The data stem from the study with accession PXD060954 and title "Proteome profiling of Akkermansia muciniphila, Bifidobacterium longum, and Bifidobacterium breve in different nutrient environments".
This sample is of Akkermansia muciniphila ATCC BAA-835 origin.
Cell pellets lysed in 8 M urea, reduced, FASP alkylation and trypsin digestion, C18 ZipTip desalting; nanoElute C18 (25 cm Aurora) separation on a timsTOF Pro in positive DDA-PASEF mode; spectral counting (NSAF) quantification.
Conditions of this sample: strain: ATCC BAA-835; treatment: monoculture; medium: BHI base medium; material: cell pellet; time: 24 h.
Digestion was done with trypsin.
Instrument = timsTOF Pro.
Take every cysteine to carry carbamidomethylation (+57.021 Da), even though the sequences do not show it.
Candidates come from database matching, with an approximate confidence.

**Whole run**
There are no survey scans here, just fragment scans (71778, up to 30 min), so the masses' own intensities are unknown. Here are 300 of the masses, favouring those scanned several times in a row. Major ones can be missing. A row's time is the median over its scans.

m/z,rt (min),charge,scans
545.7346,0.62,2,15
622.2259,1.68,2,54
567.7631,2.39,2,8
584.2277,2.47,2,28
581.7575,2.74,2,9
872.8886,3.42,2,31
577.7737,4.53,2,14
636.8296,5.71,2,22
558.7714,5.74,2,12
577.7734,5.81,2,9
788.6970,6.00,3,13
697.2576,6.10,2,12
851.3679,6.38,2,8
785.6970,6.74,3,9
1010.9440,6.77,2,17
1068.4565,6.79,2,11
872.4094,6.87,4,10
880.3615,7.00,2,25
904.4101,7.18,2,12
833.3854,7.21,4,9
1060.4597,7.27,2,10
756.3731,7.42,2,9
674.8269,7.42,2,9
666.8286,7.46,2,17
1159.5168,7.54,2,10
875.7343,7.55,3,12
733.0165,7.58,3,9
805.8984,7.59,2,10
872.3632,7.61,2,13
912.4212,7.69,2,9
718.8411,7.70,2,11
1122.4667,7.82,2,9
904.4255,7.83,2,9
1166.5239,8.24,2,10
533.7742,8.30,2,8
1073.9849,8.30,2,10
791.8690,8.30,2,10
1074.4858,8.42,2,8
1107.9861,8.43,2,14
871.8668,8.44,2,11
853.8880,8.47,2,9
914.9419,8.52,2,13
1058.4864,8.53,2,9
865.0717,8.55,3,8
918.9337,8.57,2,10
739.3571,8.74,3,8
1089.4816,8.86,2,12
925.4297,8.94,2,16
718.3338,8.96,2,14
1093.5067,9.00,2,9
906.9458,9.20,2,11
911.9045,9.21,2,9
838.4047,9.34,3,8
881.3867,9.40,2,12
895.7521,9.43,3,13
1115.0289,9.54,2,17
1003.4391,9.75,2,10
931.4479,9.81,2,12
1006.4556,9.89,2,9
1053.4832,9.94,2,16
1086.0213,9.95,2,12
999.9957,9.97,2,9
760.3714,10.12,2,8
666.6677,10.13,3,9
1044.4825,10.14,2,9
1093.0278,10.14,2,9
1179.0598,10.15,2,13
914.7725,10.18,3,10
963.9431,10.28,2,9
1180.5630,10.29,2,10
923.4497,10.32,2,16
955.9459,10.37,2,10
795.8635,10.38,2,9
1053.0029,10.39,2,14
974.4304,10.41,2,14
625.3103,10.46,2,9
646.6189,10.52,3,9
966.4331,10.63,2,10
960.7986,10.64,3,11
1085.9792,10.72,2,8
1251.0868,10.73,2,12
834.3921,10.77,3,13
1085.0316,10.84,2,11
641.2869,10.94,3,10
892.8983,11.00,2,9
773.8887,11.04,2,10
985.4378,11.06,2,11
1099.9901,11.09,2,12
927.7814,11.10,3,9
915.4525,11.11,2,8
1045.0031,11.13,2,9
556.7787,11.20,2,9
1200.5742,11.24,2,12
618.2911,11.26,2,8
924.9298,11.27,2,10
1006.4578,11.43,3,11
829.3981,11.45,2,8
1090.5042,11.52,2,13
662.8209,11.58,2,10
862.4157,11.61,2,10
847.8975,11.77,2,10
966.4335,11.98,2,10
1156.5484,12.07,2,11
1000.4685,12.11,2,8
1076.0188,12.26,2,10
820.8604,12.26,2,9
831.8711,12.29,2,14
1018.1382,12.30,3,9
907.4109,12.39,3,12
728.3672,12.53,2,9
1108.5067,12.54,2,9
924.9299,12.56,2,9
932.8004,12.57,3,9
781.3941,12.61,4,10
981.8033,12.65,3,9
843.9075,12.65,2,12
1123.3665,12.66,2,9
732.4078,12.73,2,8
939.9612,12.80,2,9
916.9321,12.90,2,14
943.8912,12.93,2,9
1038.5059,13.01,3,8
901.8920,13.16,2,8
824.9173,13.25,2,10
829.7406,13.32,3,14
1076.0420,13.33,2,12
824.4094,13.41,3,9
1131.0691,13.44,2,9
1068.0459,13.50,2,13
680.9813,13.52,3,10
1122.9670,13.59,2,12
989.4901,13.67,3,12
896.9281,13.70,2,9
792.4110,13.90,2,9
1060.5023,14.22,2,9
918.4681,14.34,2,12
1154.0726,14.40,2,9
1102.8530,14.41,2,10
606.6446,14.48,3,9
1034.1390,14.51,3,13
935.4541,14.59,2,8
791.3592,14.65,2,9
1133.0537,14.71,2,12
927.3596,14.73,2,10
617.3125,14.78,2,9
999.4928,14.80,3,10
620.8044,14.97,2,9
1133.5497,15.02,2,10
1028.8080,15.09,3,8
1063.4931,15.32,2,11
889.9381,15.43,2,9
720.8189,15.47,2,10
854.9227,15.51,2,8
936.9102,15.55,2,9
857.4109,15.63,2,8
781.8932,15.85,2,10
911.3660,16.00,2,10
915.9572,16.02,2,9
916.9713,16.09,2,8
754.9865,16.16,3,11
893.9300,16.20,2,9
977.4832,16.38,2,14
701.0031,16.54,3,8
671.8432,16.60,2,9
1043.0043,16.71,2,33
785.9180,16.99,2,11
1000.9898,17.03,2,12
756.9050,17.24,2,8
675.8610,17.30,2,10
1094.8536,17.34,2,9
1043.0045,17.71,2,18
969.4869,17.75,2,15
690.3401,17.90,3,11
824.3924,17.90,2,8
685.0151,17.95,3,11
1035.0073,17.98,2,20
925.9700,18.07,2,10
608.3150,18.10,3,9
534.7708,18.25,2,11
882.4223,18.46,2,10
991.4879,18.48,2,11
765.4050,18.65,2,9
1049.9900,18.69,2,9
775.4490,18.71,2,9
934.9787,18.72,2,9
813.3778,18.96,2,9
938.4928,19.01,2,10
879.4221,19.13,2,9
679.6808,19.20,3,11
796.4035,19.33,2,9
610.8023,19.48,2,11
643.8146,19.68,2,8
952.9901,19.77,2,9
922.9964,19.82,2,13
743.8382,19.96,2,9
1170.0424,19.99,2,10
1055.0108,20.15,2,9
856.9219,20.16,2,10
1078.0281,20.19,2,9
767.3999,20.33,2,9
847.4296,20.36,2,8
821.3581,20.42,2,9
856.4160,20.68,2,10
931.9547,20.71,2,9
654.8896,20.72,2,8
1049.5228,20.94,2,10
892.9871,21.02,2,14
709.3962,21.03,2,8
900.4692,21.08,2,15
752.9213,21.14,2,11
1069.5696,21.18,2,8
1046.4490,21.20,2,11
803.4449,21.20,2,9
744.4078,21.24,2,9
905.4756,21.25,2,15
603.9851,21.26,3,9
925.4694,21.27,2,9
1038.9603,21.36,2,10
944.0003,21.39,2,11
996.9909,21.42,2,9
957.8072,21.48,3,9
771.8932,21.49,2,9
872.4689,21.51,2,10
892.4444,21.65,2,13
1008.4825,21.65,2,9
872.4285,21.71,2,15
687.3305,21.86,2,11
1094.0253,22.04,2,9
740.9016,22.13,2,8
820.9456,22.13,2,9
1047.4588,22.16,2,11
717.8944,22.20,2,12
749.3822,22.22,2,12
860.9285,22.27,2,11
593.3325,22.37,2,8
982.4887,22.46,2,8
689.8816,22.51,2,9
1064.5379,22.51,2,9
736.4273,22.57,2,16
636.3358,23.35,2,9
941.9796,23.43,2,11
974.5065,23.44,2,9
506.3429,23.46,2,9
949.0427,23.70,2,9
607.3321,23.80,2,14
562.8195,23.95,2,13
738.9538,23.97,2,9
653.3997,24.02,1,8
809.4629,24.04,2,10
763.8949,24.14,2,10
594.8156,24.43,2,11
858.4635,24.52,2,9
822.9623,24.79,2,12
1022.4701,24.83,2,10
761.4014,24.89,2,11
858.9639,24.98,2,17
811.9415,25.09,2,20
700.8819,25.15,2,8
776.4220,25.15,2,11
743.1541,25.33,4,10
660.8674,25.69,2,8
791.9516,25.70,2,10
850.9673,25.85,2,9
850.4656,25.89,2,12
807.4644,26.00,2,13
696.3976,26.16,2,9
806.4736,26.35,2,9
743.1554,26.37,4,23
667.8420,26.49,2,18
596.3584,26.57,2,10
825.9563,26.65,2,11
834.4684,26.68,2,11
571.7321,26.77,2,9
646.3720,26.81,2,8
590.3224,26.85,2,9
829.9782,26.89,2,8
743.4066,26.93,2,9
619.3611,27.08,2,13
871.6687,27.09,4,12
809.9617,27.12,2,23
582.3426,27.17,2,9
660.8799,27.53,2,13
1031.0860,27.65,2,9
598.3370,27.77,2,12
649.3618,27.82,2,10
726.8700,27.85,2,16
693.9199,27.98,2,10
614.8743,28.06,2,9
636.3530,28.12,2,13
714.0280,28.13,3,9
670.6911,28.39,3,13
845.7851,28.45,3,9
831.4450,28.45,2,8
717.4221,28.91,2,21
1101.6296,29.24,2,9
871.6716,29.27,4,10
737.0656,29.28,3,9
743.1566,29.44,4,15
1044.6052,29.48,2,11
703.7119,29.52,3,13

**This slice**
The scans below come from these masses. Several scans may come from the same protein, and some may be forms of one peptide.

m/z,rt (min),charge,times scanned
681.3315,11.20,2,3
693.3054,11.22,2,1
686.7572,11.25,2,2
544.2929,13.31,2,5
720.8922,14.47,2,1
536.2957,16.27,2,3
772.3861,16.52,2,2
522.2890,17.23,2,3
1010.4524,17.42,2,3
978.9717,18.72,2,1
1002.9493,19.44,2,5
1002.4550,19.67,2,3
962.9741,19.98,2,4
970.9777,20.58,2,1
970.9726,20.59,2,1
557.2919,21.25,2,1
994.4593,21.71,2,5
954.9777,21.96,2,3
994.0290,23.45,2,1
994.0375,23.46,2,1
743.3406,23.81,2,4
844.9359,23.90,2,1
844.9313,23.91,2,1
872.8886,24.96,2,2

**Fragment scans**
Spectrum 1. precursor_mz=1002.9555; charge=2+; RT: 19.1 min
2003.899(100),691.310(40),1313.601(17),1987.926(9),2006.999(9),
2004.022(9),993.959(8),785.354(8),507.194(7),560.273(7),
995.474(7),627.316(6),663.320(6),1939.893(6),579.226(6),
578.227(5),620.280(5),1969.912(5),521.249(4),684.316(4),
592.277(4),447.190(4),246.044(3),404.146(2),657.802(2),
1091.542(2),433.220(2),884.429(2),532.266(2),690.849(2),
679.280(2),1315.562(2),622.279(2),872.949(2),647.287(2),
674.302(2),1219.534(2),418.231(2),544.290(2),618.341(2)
Candidates, best first:
* LMDM(ox)LAPGGSMVTYGAMSR via the M+1 peak: 65%
* LM(ox)DMLAPGGSMVTYGAMSR via the M+1 peak: 25%
Too few site-determining ions to place the modification firmly.
Ion assignments (best match): 447.190 -> int(DM(ox)LA), 507.194 -> b4, 521.249 -> y5, 620.280 -> b5, 627.316 -> b6-CH4SO, 663.320 -> a6, 684.316 -> y6, 691.310 -> b6, 785.354 -> y7, 884.429 -> y8, 993.959 -> prec-NH3++, 1219.534 -> b12, 1313.601 -> y13, 2003.899 -> prec

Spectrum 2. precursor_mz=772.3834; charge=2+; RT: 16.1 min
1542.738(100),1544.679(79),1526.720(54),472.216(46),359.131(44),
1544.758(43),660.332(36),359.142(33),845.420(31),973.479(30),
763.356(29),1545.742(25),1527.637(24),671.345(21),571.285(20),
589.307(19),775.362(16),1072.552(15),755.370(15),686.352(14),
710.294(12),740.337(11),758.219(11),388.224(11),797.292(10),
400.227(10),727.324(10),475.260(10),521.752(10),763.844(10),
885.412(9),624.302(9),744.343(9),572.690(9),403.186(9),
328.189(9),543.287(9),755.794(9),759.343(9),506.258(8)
Candidates, best first:
* GDWLVQNAANSGVGR: 99%
Ion assignments: 359.131 -> b3, 388.224 -> y4, 472.216 -> b4, 475.260 -> y5, 543.287 -> a5, 571.285 -> b5, 589.307 -> y6, 660.332 -> y7, 686.352 -> y13++, 845.420 -> y9, 973.479 -> y10, 1072.552 -> y11

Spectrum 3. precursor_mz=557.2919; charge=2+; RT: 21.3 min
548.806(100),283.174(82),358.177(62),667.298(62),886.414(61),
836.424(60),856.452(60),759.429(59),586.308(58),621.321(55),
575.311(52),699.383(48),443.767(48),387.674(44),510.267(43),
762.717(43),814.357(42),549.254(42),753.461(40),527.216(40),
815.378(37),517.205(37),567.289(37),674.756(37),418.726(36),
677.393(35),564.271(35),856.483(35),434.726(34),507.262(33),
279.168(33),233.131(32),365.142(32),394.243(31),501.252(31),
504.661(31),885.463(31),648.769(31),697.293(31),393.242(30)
Candidates, best first: unassigned

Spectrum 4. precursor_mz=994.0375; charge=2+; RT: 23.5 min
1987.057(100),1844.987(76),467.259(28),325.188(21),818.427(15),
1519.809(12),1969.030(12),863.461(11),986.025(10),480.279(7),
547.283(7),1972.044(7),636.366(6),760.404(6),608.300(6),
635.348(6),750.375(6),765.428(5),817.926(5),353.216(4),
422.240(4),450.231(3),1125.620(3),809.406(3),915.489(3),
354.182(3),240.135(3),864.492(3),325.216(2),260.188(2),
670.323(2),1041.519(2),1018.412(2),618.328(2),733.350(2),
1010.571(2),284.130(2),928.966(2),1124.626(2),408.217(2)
Candidates, best first:
* AAPINPADINFVQGVYGLK: 99%
Ion assignments: 240.135 -> b3, 325.188 -> int(PIN), 353.216 -> b4, 422.240 -> int(PINP), 450.231 -> b5-NH3, 467.259 -> b5, 480.279 -> y4, 547.283 -> b6-NH3, 608.300 -> int(PINPAD), 618.328 -> b7-NH3, 635.348 -> b7, 636.366 -> y6, 733.350 -> b8-NH3, 750.375 -> b8, 809.406 -> y15-NH3++, 817.926 -> y15++, 863.461 -> b9, 1010.571 -> y9, 1844.987 -> y17, 1987.057 -> prec

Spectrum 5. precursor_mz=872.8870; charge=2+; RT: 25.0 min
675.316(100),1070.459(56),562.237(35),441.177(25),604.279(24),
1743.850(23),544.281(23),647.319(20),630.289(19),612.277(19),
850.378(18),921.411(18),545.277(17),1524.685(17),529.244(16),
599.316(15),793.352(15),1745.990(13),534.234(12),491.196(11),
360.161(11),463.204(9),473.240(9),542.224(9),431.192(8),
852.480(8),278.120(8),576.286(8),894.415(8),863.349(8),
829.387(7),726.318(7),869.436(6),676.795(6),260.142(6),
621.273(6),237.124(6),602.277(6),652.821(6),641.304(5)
Candidates, best first:
* LMDMLAPGGSMVTYGAM: 99%
Ion assignments: 431.192 -> int(DMLA), 441.177 -> y4, 463.204 -> a4, 491.196 -> b4, 529.244 -> int(PGGSMV), 542.224 -> y5, 576.286 -> a5, 604.279 -> b5, 647.319 -> a6, 675.316 -> b6, 829.387 -> b8, 1070.459 -> y11, 1524.685 -> b15

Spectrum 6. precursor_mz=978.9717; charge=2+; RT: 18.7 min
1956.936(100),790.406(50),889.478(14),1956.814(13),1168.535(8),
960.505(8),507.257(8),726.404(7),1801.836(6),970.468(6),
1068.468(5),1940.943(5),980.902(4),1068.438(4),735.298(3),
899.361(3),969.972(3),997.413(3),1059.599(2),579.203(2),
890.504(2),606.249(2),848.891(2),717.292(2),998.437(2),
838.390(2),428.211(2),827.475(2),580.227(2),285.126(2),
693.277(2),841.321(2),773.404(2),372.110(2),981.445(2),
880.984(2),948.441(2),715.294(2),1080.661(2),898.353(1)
Candidates, best first:
* GVGSW(diox)SEYVAVPSVNVM(ox)K: 35%
Ion assignments: 507.257 -> y4, 606.249 -> b6, 717.292 -> b7-H2O, 735.298 -> b7, 790.406 -> y7, 889.478 -> y8, 898.353 -> b8, 960.505 -> y9, 969.972 -> prec-H2O++, 970.468 -> prec-NH3++, 997.413 -> b9, 1059.599 -> y10, 1068.468 -> b10, 1956.936 -> prec

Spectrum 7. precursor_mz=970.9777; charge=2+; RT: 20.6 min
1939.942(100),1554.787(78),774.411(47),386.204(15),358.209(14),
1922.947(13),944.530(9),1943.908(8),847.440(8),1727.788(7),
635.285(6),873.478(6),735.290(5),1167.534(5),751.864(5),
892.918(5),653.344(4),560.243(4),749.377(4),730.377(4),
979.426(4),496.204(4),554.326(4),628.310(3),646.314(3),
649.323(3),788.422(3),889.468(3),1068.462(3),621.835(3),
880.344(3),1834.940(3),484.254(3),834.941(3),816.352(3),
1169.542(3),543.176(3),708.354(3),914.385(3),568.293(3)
Candidates, best first:
* GVGSW(diox)SEYVAVPSVNVMK: 35%
Ion assignments: 628.310 -> int(PSVNVM), 735.290 -> b7, 774.411 -> y7, 873.478 -> y8, 880.344 -> b8-H2O, 892.918 -> y16++, 944.530 -> y9, 979.426 -> b9-H2O, 1068.462 -> b10, 1167.534 -> b11, 1727.788 -> y15

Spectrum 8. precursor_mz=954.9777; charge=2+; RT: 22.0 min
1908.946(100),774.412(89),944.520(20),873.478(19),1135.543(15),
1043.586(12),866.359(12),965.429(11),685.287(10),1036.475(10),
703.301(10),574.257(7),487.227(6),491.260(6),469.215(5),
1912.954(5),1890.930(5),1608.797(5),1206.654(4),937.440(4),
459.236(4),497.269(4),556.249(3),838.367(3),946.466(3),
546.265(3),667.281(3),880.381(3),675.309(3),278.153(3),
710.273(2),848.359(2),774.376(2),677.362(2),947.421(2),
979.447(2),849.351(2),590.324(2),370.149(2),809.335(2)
Candidates, best first:
* GVGSWSEYVAVPSVNVMK: 99%
Ion assignments: 278.153 -> y2, 459.236 -> a5, 469.215 -> b5-H2O, 487.227 -> b5, 491.260 -> y4, 497.269 -> int(PSVNV), 546.265 -> a6, 556.249 -> b6-H2O, 574.257 -> b6, 590.324 -> y5, 675.309 -> a7, 677.362 -> y6, 685.287 -> b7-H2O, 703.301 -> b7, 774.412 -> y7, 838.367 -> a8, 848.359 -> b8-H2O, 866.359 -> b8, 873.478 -> y8, 937.440 -> a9, 944.520 -> y9, 946.466 -> prec-NH3++, 947.421 -> b9-H2O, 965.429 -> b9, 1036.475 -> b10, 1043.586 -> y10, 1135.543 -> b11, 1206.654 -> y11, 1608.797 -> y14, 1908.946 -> prec

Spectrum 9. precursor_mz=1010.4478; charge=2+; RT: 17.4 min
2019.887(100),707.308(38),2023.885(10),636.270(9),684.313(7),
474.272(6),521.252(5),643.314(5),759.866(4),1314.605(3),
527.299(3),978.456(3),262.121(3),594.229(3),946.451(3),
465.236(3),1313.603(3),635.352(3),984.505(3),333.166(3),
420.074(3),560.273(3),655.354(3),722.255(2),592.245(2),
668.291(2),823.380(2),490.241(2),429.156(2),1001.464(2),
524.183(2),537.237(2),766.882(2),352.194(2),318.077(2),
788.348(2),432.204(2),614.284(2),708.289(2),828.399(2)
Candidates, best first:
* LM(ox)DM(ox)LAPGGSMVTYGAMSR: 60%
Ion assignments: 521.252 -> y5, 636.270 -> b5, 643.314 -> b6-CH4SO, 684.313 -> y6, 707.308 -> b6, 978.456 -> prec-CH4SO++, 1001.464 -> prec-H2O++, 1313.603 -> y13, 1314.605 -> y13 M+1, 2019.887 -> prec

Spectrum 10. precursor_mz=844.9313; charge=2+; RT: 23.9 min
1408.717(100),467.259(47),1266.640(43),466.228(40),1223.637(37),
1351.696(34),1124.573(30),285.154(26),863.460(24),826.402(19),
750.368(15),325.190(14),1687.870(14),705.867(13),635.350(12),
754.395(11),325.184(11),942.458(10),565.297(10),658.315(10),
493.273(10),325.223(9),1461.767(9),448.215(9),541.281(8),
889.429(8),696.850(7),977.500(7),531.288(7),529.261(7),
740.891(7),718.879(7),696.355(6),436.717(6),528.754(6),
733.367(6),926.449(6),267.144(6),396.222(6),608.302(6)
Against scan 4, this peptide measures about 298.21 Da lighter. Shared peaks include scan 4's b5, b7 and b9.
Candidates, best first:
* AAPINPADINFVQGVY: 99%
Ion assignments: 285.154 -> int(VQG), 325.184 -> int(PIN), 396.222 -> int(APIN), 448.215 -> y4-H2O, 466.228 -> y4, 467.259 -> b5, 493.273 -> int(PINPA), 565.297 -> y5, 608.302 -> int(PINPAD), 635.350 -> b7, 658.315 -> int(PADINF), 826.402 -> y7, 863.460 -> b9, 977.500 -> b10, 1124.573 -> b11, 1223.637 -> b12, 1351.696 -> b13, 1408.717 -> b14

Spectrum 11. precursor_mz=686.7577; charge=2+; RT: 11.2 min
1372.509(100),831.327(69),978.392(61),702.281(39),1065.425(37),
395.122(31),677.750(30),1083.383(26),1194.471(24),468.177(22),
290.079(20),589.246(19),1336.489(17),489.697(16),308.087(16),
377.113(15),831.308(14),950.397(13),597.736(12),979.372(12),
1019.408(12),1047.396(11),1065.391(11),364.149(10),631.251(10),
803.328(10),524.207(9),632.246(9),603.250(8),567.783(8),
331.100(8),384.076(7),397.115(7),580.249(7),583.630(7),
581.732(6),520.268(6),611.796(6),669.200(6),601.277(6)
Candidates, best first:
* SENHYAEFSEC: 99%
Ion assignments: 290.079 -> y2-H2O, 308.087 -> y2, 364.149 -> int(YAE), 377.113 -> y3-H2O, 395.122 -> y3, 468.177 -> b4, 489.697 -> b8++, 524.207 -> b9-H2O++, 597.736 -> b10++, 603.250 -> a5, 631.251 -> b5, 677.750 -> prec-H2O++, 702.281 -> b6, 803.328 -> a7, 831.327 -> b7, 950.397 -> a8, 978.392 -> b8, 1047.396 -> b9-H2O, 1065.425 -> b9, 1194.471 -> b10, 1372.509 -> prec

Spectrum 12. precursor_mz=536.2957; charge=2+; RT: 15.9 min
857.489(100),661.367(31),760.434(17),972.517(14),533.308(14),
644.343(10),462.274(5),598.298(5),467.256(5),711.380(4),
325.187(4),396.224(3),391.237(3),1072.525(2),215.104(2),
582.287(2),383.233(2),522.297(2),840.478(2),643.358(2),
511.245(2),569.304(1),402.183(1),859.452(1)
Candidates, best first:
* VDPVQAAMLK: 99%
Ion assignments: 215.104 -> b2, 325.187 -> int(PVQ), 391.237 -> y3, 396.224 -> int(PVQA), 402.183 -> int(QAAM), 462.274 -> y4, 533.308 -> y5, 598.298 -> int(PVQAAM), 644.343 -> y6-NH3, 661.367 -> y6, 760.434 -> y7, 840.478 -> y8-NH3, 857.489 -> y8, 972.517 -> y9

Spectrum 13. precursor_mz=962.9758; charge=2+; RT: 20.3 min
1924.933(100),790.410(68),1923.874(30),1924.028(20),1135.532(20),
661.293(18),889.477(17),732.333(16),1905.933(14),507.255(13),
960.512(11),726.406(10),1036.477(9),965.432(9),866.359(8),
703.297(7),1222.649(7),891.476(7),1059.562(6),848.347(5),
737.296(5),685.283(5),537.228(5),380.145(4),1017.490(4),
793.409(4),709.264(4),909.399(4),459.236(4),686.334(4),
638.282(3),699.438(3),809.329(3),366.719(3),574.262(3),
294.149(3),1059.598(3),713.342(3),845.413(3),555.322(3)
Relative to scan 8, this peptide measures about 16.00 Da heavier. Recurring here: that scan's b6, b7, b8, b9, b10 and b11. Shifted by that mass: scan 8's y2 to 294.149, y4 to 507.255, y7 to 790.410, y8 to 889.477, y9 to 960.512.
Candidates, best first:
* GVGSWSEYVAVPSVNVM(ox)K: 90%
Ion assignments: 294.149 -> y2, 380.145 -> int(SEY), 507.255 -> y4, 574.262 -> b6, 685.283 -> b7-H2O, 703.297 -> b7, 726.406 -> y7-CH4SO, 790.410 -> y7, 848.347 -> b8-H2O, 866.359 -> b8, 889.477 -> y8, 960.512 -> y9, 965.432 -> b9, 1036.477 -> b10, 1059.598 -> y10, 1135.532 -> b11, 1222.649 -> y11, 1924.933 -> prec

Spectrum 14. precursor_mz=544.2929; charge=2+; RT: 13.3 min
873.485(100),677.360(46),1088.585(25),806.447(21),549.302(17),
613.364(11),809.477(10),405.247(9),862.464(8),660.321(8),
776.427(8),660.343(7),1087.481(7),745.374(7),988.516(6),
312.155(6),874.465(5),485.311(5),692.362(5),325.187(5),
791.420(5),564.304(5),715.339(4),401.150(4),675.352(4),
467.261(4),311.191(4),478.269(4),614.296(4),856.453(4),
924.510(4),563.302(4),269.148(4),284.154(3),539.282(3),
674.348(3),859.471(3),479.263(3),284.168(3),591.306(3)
Compared with scan 12, this peptide measures about 15.99 Da heavier. Shifted by that mass: scan 12's y4 to 478.269, y5 to 549.302, y6 to 677.360, y7 to 776.427, y8 to 873.485.
Candidates, best first:
* VDPVQAAM(ox)LK: 99%
Ion assignments: 312.155 -> b3, 325.187 -> int(PVQ), 467.261 -> int(PVQAA), 478.269 -> y4, 539.282 -> b5, 549.302 -> y5, 613.364 -> y6-CH4SO, 614.296 -> int(PVQAAM(ox)), 660.343 -> y6-NH3, 677.360 -> y6, 776.427 -> y7, 856.453 -> y8-NH3, 873.485 -> y8, 924.510 -> y9-CH4SO, 988.516 -> y9

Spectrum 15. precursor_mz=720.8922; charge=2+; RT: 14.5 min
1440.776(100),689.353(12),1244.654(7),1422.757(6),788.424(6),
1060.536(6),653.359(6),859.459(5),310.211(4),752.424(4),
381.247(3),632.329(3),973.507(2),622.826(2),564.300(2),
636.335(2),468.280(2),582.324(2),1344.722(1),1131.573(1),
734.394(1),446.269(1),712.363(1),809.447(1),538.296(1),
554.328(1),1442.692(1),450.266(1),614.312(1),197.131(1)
Candidates, best first:
* PVLASNAVGGESALR: 99%
Ion assignments: 197.131 -> b2, 310.211 -> b3, 381.247 -> b4, 446.269 -> y4, 450.266 -> b5-H2O, 468.280 -> b5, 554.328 -> a6, 582.324 -> b6, 614.312 -> y13-NH3++, 622.826 -> y13++, 632.329 -> y6, 636.335 -> b7-NH3, 653.359 -> b7, 689.353 -> y7, 752.424 -> b8, 788.424 -> y8, 809.447 -> b9, 859.459 -> y9, 973.507 -> y10, 1060.536 -> y11, 1131.573 -> y12, 1244.654 -> y13, 1440.776 -> prec

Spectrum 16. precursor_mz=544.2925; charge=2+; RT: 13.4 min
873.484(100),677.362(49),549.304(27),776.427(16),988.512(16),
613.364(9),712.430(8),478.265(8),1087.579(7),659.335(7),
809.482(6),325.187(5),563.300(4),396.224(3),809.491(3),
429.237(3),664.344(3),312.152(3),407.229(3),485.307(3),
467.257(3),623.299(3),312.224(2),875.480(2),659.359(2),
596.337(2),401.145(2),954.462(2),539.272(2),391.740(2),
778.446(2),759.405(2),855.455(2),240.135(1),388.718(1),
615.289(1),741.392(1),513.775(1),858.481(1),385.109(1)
Same precursor as scan 14 and at about the same time. The peaks in common include scan 14's b3, b5, y4, y5, y6, y7, y8 and y9.
Candidates, best first:
* VDPVQAAM(ox)LK: 99%
Ion assignments: 312.152 -> b3, 325.187 -> int(PVQ), 388.718 -> y7++, 396.224 -> int(PVQA), 407.229 -> y3, 467.257 -> int(PVQAA), 478.265 -> y4, 485.307 -> y5-CH4SO, 539.272 -> b5, 549.304 -> y5, 613.364 -> y6-CH4SO, 677.362 -> y6, 712.430 -> y7-CH4SO, 759.405 -> y7-NH3, 776.427 -> y7, 809.482 -> y8-CH4SO, 873.484 -> y8, 988.512 -> y9, 1087.579 -> prec

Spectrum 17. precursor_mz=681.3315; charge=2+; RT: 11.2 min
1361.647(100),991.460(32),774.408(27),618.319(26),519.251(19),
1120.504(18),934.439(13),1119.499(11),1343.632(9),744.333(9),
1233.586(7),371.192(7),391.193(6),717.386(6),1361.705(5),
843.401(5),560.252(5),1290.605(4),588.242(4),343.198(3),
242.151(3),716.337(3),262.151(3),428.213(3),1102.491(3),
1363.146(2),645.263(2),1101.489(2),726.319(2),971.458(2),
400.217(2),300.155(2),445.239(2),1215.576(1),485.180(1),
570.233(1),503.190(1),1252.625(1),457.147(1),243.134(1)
Candidates, best first:
* AGLEGCGVVQESR: 90%
Ion assignments: 242.151 -> b3, 243.134 -> int(LE), 262.151 -> y2, 300.155 -> int(GLE), 343.198 -> a4, 371.192 -> b4, 391.193 -> y3, 400.217 -> a5, 428.213 -> b5, 519.251 -> y4, 560.252 -> a6, 570.233 -> b6-H2O, 588.242 -> b6, 618.319 -> y5, 645.263 -> b7, 716.337 -> a8, 717.386 -> y6, 726.319 -> b8-H2O, 744.333 -> b8, 774.408 -> y7, 843.401 -> b9, 934.439 -> y8, 971.458 -> b10, 991.460 -> y9, 1102.491 -> y10-H2O, 1120.504 -> y10, 1215.576 -> y11-H2O, 1233.586 -> y11, 1290.605 -> y12, 1361.647 -> prec

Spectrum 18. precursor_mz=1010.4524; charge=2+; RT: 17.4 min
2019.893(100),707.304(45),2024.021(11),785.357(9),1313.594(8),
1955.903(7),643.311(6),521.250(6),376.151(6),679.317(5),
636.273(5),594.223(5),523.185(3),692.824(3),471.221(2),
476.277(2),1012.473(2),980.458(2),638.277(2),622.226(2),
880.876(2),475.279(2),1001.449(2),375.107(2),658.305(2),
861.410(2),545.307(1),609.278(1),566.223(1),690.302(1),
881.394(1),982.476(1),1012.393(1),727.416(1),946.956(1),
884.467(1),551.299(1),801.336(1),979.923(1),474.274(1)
Candidates, best first:
* LM(ox)DM(ox)LAPGGSMVTYGAMSR: 90%
Ion assignments: 376.151 -> b3, 521.250 -> y5, 523.185 -> b4, 636.273 -> b5, 643.311 -> b6-CH4SO, 679.317 -> a6, 692.824 -> y14++, 707.304 -> b6, 785.357 -> y7, 1001.449 -> prec-H2O++, 1313.594 -> y13, 2019.893 -> prec

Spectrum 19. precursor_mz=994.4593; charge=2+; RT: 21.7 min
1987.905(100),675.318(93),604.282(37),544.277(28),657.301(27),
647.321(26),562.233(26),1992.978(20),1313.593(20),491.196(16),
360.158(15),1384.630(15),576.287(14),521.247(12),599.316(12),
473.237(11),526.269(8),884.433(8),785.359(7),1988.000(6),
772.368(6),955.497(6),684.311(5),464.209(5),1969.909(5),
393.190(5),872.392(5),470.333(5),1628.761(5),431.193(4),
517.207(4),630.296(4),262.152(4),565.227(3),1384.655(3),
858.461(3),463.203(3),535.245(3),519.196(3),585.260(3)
Against scan 18, the neutral mass is about 31.99 Da lighter. Shared peaks include scan 18's y5, y7 and y13. Moved by the same mass: that scan's b4 to 491.196, b5 to 604.282, b6 to 675.318.
Candidates, best first:
* LMDMLAPGGSMVTYGAMSR: 99%
Ion assignments: 262.152 -> y2, 360.158 -> b3, 393.190 -> y3, 431.193 -> int(DMLA), 463.203 -> a4, 491.196 -> b4, 521.247 -> y5, 576.287 -> a5, 604.282 -> b5, 647.321 -> a6, 657.301 -> y13++, 675.318 -> b6, 684.311 -> y6, 772.368 -> b7, 785.359 -> y7, 872.392 -> y17++, 884.433 -> y8, 1313.593 -> y13, 1384.630 -> y14, 1628.761 -> y16, 1987.905 -> prec

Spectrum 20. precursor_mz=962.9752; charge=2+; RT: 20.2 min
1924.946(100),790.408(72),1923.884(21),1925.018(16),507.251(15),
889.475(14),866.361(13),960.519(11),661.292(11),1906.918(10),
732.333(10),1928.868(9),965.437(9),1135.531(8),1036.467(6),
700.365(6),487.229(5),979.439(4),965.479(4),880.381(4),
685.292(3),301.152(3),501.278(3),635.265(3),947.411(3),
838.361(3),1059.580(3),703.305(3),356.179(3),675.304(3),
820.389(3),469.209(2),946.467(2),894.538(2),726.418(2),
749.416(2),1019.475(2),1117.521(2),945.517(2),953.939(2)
The same precursor as scan 13 and at about the same time. Shared peaks include that scan's b9, b10, b11, y4, y7, y8, y9 and y10.
Candidates, best first:
* GVGSWSEYVAVPSVNVM(ox)K: 90%
Ion assignments: 301.152 -> b4, 469.209 -> b5-H2O, 487.229 -> b5, 507.251 -> y4, 675.304 -> a7, 685.292 -> b7-H2O, 703.305 -> b7, 790.408 -> y7, 866.361 -> b8, 889.475 -> y8, 947.411 -> b9-H2O, 960.519 -> y9, 965.437 -> b9, 1036.467 -> b10, 1059.580 -> y10, 1117.521 -> b11-H2O, 1135.531 -> b11, 1924.946 -> prec

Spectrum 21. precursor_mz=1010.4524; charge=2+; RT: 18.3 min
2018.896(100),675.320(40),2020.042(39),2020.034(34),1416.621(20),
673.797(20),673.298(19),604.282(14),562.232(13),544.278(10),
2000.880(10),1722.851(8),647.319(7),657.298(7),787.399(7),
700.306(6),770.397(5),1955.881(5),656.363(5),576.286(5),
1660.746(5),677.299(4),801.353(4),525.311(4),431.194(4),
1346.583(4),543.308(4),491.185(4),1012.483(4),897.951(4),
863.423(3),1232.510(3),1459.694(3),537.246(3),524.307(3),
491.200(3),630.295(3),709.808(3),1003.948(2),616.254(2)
Relative to scan 19, the neutral mass is about 31.99 Da heavier. Shared peaks include that scan's b4, b5 and b6. Shifted by that mass, divided by the ion's charge: that scan's y13++ to 673.298, y14 to 1416.621, y16 to 1660.746.
Candidates, best first:
* LMDMLAPGGSM(ox)VTYGAM(ox)SR: 90%
Ion assignments: 431.194 -> int(DMLA), 491.200 -> b4, 537.246 -> y5, 576.286 -> a5, 604.282 -> b5, 616.254 -> y12-NH3++, 673.298 -> y13++, 673.797 -> y13++ M+1, 675.320 -> b6, 700.306 -> y6, 801.353 -> y7, 1416.621 -> y14, 1660.746 -> y16

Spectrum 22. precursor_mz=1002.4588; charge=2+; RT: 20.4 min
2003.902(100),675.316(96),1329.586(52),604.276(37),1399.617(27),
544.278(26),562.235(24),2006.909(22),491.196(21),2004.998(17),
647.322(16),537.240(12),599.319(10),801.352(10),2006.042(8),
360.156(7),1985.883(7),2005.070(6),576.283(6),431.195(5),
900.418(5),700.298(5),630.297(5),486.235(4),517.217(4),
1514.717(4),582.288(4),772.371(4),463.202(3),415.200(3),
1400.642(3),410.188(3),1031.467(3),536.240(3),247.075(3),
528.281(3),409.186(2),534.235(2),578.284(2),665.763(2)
Relative to scan 21, the neutral mass is about 15.99 Da lighter. The peaks in common include scan 21's b4, b5, b6, y5, y6 and y7. Shifted by that mass: that scan's y14 to 1400.642.
Candidates, best first:
* LMDMLAPGGSMVTYGAM(ox)SR: 99%
Ion assignments: 247.075 -> int(MD), 360.156 -> b3, 409.186 -> y3, 431.195 -> int(DMLA), 463.202 -> y4-NH3, 491.196 -> b4, 537.240 -> y5, 576.283 -> a5, 604.276 -> b5, 647.322 -> a6, 675.316 -> b6, 700.298 -> y6, 772.371 -> b7, 801.352 -> y7, 900.418 -> y8, 1031.467 -> y9, 1329.586 -> y13, 1400.642 -> y14, 2003.902 -> prec

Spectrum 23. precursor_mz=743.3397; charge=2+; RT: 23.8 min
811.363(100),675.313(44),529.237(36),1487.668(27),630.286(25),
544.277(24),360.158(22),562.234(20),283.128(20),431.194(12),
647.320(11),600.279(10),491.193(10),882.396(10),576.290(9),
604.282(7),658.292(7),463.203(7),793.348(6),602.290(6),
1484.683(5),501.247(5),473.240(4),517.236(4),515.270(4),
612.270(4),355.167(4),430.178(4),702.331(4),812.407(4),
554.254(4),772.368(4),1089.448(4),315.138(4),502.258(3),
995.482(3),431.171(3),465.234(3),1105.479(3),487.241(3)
Relative to scan 5, this peptide measures about 259.09 Da lighter. Recurring here: that scan's b4, b5 and b6. Shifted by that mass: that scan's y5 to 283.128 (y2 here), y11 to 811.363 (y8 here).
Candidates, best first:
* LMDMLAPGGSMVTY: 99%
Ion assignments: 283.128 -> y2, 360.158 -> b3, 431.194 -> int(DMLA), 463.203 -> a4, 491.193 -> b4, 576.290 -> a5, 604.282 -> b5, 647.320 -> a6, 675.313 -> b6, 772.368 -> b7, 793.348 -> y8-H2O, 811.363 -> y8, 882.396 -> y9, 995.482 -> y10

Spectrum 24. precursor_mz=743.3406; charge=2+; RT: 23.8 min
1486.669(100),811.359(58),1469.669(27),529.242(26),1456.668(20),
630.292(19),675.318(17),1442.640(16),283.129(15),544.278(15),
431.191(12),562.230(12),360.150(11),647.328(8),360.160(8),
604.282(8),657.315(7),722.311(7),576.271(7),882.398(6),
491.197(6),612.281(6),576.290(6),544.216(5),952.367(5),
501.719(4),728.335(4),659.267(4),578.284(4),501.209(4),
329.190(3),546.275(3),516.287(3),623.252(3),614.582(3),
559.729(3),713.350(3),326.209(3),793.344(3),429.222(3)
The same precursor as scan 23 and at about the same time. Shared peaks include scan 23's b3, b4, b5, b6, y2, y8 and y9.
Candidates, best first:
* LMDMLAPGGSMVTY: 90%
Ion assignments: 283.129 -> y2, 360.160 -> b3, 431.191 -> int(DMLA), 491.197 -> b4, 529.242 -> int(PGGSMV), 576.290 -> a5, 604.282 -> b5, 657.315 -> b6-H2O, 675.318 -> b6, 793.344 -> y8-H2O, 811.359 -> y8, 882.398 -> y9

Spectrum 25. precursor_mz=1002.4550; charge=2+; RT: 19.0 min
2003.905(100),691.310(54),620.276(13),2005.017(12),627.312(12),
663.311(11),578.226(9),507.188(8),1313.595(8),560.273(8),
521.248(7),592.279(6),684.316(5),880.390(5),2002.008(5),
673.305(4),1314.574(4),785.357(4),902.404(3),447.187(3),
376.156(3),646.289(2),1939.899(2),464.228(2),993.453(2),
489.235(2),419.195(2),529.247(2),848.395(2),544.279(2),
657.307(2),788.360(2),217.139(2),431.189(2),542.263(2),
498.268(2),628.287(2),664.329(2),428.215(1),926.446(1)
Against scan 18, the neutral mass is about 15.99 Da lighter. Shared peaks include that scan's y5, y7 and y13. Shifted by that mass: that scan's b4 to 507.188, b5 to 620.276, b6 to 691.310.
Candidates, best first:
* LMDM(ox)LAPGGSMVTYGAMSR: 75%
* LM(ox)DMLAPGGSMVTYGAMSR: 25%
Too few site-determining ions to place the modification firmly.
Ion assignments (best match): 217.139 -> a2, 419.195 -> int(SMVT), 447.187 -> int(DM(ox)LA), 464.228 -> y4, 507.188 -> b4, 521.248 -> y5, 592.279 -> a5, 620.276 -> b5, 627.312 -> b6-CH4SO, 657.307 -> y13++, 673.305 -> b6-H2O, 684.316 -> y6, 691.310 -> b6, 785.357 -> y7, 788.360 -> b7, 848.395 -> y17-CH4SO++, 880.390 -> y17++, 902.404 -> b9, 993.453 -> prec-H2O++, 1313.595 -> y13, 2003.905 -> prec

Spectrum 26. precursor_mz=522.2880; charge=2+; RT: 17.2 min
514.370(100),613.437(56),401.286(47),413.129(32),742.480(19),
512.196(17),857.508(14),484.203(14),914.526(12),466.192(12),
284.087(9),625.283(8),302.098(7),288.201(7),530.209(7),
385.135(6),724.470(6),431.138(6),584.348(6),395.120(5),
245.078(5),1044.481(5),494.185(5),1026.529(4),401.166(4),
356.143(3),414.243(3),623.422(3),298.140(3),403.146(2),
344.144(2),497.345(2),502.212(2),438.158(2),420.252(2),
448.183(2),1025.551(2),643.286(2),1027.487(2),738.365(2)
Candidates, best first:
* EGDEVILLR: 99%
Ion assignments: 245.078 -> int(DE), 284.087 -> b3-H2O, 288.201 -> y2, 302.098 -> b3, 344.144 -> int(DEV), 401.166 -> int(GDEV), 401.286 -> y3, 403.146 -> a4, 413.129 -> b4-H2O, 420.252 -> y7-H2O++, 431.138 -> b4, 497.345 -> y4-NH3, 502.212 -> a5, 512.196 -> b5-H2O, 514.370 -> y4, 530.209 -> b5, 613.437 -> y5, 625.283 -> b6-H2O, 643.286 -> b6, 724.470 -> y6-H2O, 738.365 -> b7-H2O, 742.480 -> y6, 857.508 -> y7, 914.526 -> y8

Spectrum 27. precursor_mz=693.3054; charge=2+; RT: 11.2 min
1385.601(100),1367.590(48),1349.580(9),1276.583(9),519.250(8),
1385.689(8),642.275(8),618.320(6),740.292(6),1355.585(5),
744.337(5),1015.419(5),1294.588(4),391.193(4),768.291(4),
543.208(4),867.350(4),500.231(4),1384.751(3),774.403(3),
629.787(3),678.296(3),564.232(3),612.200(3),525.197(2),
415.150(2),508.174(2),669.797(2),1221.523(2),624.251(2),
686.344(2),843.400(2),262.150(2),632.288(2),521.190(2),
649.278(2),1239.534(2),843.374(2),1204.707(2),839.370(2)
Candidates, best first:
* AGLEGCGVVQESR with an aluminium ion in place of three protons (+23.958 Da); the site is not settled: 40%
Ion assignments: 262.150 -> y2, 391.193 -> y3, 519.250 -> y4, 564.232 -> y10-NH3++, 612.200 -> b6, 618.320 -> y5, 649.278 -> y12-NH3++, 740.292 -> a8, 768.291 -> b8, 774.403 -> y7, 867.350 -> b9, 1239.534 -> y11-H2O, 1385.601 -> prec

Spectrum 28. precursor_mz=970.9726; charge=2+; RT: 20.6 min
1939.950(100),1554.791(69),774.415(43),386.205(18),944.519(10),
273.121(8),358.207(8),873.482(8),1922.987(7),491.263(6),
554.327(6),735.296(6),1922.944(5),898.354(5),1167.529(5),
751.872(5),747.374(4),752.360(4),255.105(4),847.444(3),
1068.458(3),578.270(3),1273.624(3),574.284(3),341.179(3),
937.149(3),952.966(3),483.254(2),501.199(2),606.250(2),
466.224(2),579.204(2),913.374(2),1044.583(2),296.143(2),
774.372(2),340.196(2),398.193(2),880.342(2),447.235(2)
Candidates, best first:
* GVGSW(diox)SEYVAVPSVNVMK: 35%
Ion assignments: 491.263 -> y4, 606.250 -> b6, 735.296 -> b7, 774.415 -> y7, 873.482 -> y8, 880.342 -> b8-H2O, 898.354 -> b8, 944.519 -> y9, 1068.458 -> b10, 1167.529 -> b11

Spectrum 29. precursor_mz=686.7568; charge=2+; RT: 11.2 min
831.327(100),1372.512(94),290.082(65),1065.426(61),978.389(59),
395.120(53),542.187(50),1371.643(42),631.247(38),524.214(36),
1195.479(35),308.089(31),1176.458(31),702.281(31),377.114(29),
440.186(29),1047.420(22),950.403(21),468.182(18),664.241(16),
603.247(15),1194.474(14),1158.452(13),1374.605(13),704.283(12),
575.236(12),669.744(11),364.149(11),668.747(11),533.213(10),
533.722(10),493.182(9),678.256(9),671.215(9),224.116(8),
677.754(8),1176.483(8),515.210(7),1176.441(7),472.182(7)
The same precursor as scan 11 and at about the same time. The peaks in common include scan 11's b5, b6, b7, b8, b9, b10, y2 and y3.
Candidates, best first:
* SENHYAEFSEC: 99%
Ion assignments: 290.082 -> y2-H2O, 308.089 -> y2, 364.149 -> int(YAE), 377.114 -> y3-H2O, 395.120 -> y3, 440.186 -> a4, 468.182 -> b4, 524.214 -> b9-H2O++, 533.213 -> b9++, 542.187 -> y4, 603.247 -> a5, 631.247 -> b5, 677.754 -> prec-H2O++, 678.256 -> prec-H2O++ M+1, 702.281 -> b6, 831.327 -> b7, 978.389 -> b8, 1047.420 -> b9-H2O, 1065.426 -> b9, 1176.458 -> b10-H2O, 1194.474 -> b10, 1372.512 -> prec

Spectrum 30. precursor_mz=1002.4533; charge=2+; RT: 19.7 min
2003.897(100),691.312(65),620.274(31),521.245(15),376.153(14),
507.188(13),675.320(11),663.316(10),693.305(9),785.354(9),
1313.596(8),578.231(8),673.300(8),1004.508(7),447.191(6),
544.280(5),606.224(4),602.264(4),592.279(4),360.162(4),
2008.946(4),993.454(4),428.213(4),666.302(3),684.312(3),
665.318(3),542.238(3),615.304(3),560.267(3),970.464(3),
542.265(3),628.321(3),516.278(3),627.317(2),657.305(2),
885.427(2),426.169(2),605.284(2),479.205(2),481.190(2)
Compared with scan 18, the neutral mass is about 16.00 Da lighter. The peaks in common include scan 18's b3, y5, y7 and y13. Shifted by that mass: that scan's b4 to 507.188, b5 to 620.274, b6 to 691.312.
Candidates, best first:
* LM(ox)DMLAPGGSMVTYGAMSR: 60%
* LMDM(ox)LAPGGSMVTYGAMSR: 25%
Too few site-determining ions to place the modification firmly.
Ion assignments (best match): 376.153 -> b3, 447.191 -> y4-NH3, 507.188 -> b4, 521.245 -> y5, 592.279 -> a5, 602.264 -> b5-H2O, 620.274 -> b5, 627.317 -> b6-CH4SO, 657.305 -> y13++, 663.316 -> a6, 666.302 -> y6-H2O, 673.300 -> b6-H2O, 684.312 -> y6, 691.312 -> b6, 785.354 -> y7, 993.454 -> prec-H2O++, 1313.596 -> y13, 2003.897 -> prec

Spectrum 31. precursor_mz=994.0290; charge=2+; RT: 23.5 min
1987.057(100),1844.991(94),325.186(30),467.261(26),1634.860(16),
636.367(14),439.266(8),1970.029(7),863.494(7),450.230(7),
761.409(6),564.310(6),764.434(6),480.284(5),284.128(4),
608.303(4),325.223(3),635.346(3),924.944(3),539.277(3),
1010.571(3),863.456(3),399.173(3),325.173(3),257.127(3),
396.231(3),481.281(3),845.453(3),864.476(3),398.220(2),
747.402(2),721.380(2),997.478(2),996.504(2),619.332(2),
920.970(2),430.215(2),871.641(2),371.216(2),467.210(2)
The same precursor as scan 4 and at about the same time. Recurring here: scan 4's b5, b7, b9, y4, y6, y9 and y17.
Candidates, best first:
* AAPINPADINFVQGVYGLK: 99%
Ion assignments: 325.186 -> int(PIN), 439.266 -> a5, 450.230 -> b5-NH3, 467.261 -> b5, 480.284 -> y4, 564.310 -> b6, 608.303 -> int(PINPAD), 635.346 -> b7, 636.367 -> y6, 747.402 -> y7-NH3, 764.434 -> y7, 845.453 -> b9-H2O, 863.456 -> b9, 863.494 -> y8, 1010.571 -> y9, 1634.860 -> y15, 1844.991 -> y17, 1987.057 -> prec

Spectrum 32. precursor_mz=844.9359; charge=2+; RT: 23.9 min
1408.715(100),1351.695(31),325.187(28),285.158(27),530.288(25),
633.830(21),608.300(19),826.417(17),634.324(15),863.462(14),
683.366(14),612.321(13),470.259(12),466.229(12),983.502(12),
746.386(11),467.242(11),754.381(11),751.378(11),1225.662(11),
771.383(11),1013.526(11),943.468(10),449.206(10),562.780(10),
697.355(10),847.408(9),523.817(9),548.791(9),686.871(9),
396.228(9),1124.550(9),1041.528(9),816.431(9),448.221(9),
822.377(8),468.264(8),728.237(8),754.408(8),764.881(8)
Same precursor as scan 10 and at about the same time. Recurring here: scan 10's b9, b13, b14, y4 and y7.
Candidates, best first:
* AAPINPADINFVQGVY: 80%
Ion assignments: 285.158 -> int(VQG), 325.187 -> int(PIN), 448.221 -> y4-H2O, 449.206 -> y4-NH3, 466.229 -> y4, 608.300 -> int(PINPAD), 826.417 -> y7, 863.462 -> b9, 1351.695 -> b13, 1408.715 -> b14

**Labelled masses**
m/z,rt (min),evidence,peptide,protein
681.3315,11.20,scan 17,AGLEGCGVVQESR,enoyl-[acyl-carrier-protein] reductase (B2URD0)
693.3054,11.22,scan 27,"AGLEGCGVVQESR, carrying an aluminium ion in place of three protons (+23.958 Da) at an undetermined site (only a guess)","enoyl-[acyl-carrier-protein] reductase (B2URD0), if the peptide is right"
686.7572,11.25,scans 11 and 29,SENHYAEFSEC,enoyl-[acyl-carrier-protein] reductase (B2URD0)
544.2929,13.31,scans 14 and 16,VDPVQAAM(ox)LK,enoyl-[acyl-carrier-protein] reductase (B2URD0)
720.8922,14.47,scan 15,PVLASNAVGGESALR,enoyl-[acyl-carrier-protein] reductase (B2URD0)
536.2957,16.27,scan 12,VDPVQAAMLK,enoyl-[acyl-carrier-protein] reductase (B2URD0)
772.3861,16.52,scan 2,GDWLVQNAANSGVGR,enoyl-[acyl-carrier-protein] reductase (B2URD0)
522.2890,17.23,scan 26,EGDEVILLR,enoyl-[acyl-carrier-protein] reductase (B2URD0)
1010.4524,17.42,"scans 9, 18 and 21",LM(ox)DM(ox)LAPGGSMVTYGAMSR,enoyl-[acyl-carrier-protein] reductase (B2URD0)
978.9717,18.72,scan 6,GVGSW(diox)SEYVAVPSVNVM(ox)K (only a guess),"enoyl-[acyl-carrier-protein] reductase (B2URD0), if the peptide is right"
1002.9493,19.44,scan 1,LMDM(ox)LAPGGSMVTYGAMSR via the M+1 peak (site uncertain),enoyl-[acyl-carrier-protein] reductase (B2URD0)
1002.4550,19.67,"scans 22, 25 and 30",LMDMLAPGGSMVTYGAM(ox)SR,enoyl-[acyl-carrier-protein] reductase (B2URD0)
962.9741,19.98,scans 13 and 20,GVGSWSEYVAVPSVNVM(ox)K,enoyl-[acyl-carrier-protein] reductase (B2URD0)
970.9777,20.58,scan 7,GVGSW(diox)SEYVAVPSVNVMK (only a guess),"enoyl-[acyl-carrier-protein] reductase (B2URD0), if the peptide is right"
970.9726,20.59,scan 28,GVGSW(diox)SEYVAVPSVNVMK (only a guess),"enoyl-[acyl-carrier-protein] reductase (B2URD0), if the peptide is right"
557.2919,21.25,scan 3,no label,-
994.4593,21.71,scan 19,LMDMLAPGGSMVTYGAMSR,enoyl-[acyl-carrier-protein] reductase (B2URD0)
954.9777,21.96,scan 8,GVGSWSEYVAVPSVNVMK,enoyl-[acyl-carrier-protein] reductase (B2URD0)
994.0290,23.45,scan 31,AAPINPADINFVQGVYGLK,enoyl-[acyl-carrier-protein] reductase (B2URD0)
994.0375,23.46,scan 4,AAPINPADINFVQGVYGLK,enoyl-[acyl-carrier-protein] reductase (B2URD0)
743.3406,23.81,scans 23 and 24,LMDMLAPGGSMVTY,enoyl-[acyl-carrier-protein] reductase (B2URD0)
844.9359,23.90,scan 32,AAPINPADINFVQGVY (uncertain),"enoyl-[acyl-carrier-protein] reductase (B2URD0), if the peptide is right"
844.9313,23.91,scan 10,AAPINPADINFVQGVY,enoyl-[acyl-carrier-protein] reductase (B2URD0)
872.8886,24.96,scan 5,LMDMLAPGGSMVTYGAM,enoyl-[acyl-carrier-protein] reductase (B2URD0)

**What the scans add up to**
- Scans 1, 2, 4, 5, 8, 10, 11, 12, 13, 14, 15, 16, 17, 18, 19, 20, 21, 22, 23, 24, 25, 26, 29, 30 and 31: 12 peptides of enoyl-[acyl-carrier-protein] reductase (Amuc_1190, B2URD0). These scans cover residues 2-12, 41-59, 67-79, 85-111, 116-125, 144-158 and 214-247 of its 333 residues. Scans 6, 7, 9, 27, 28 and 32 may belong here too.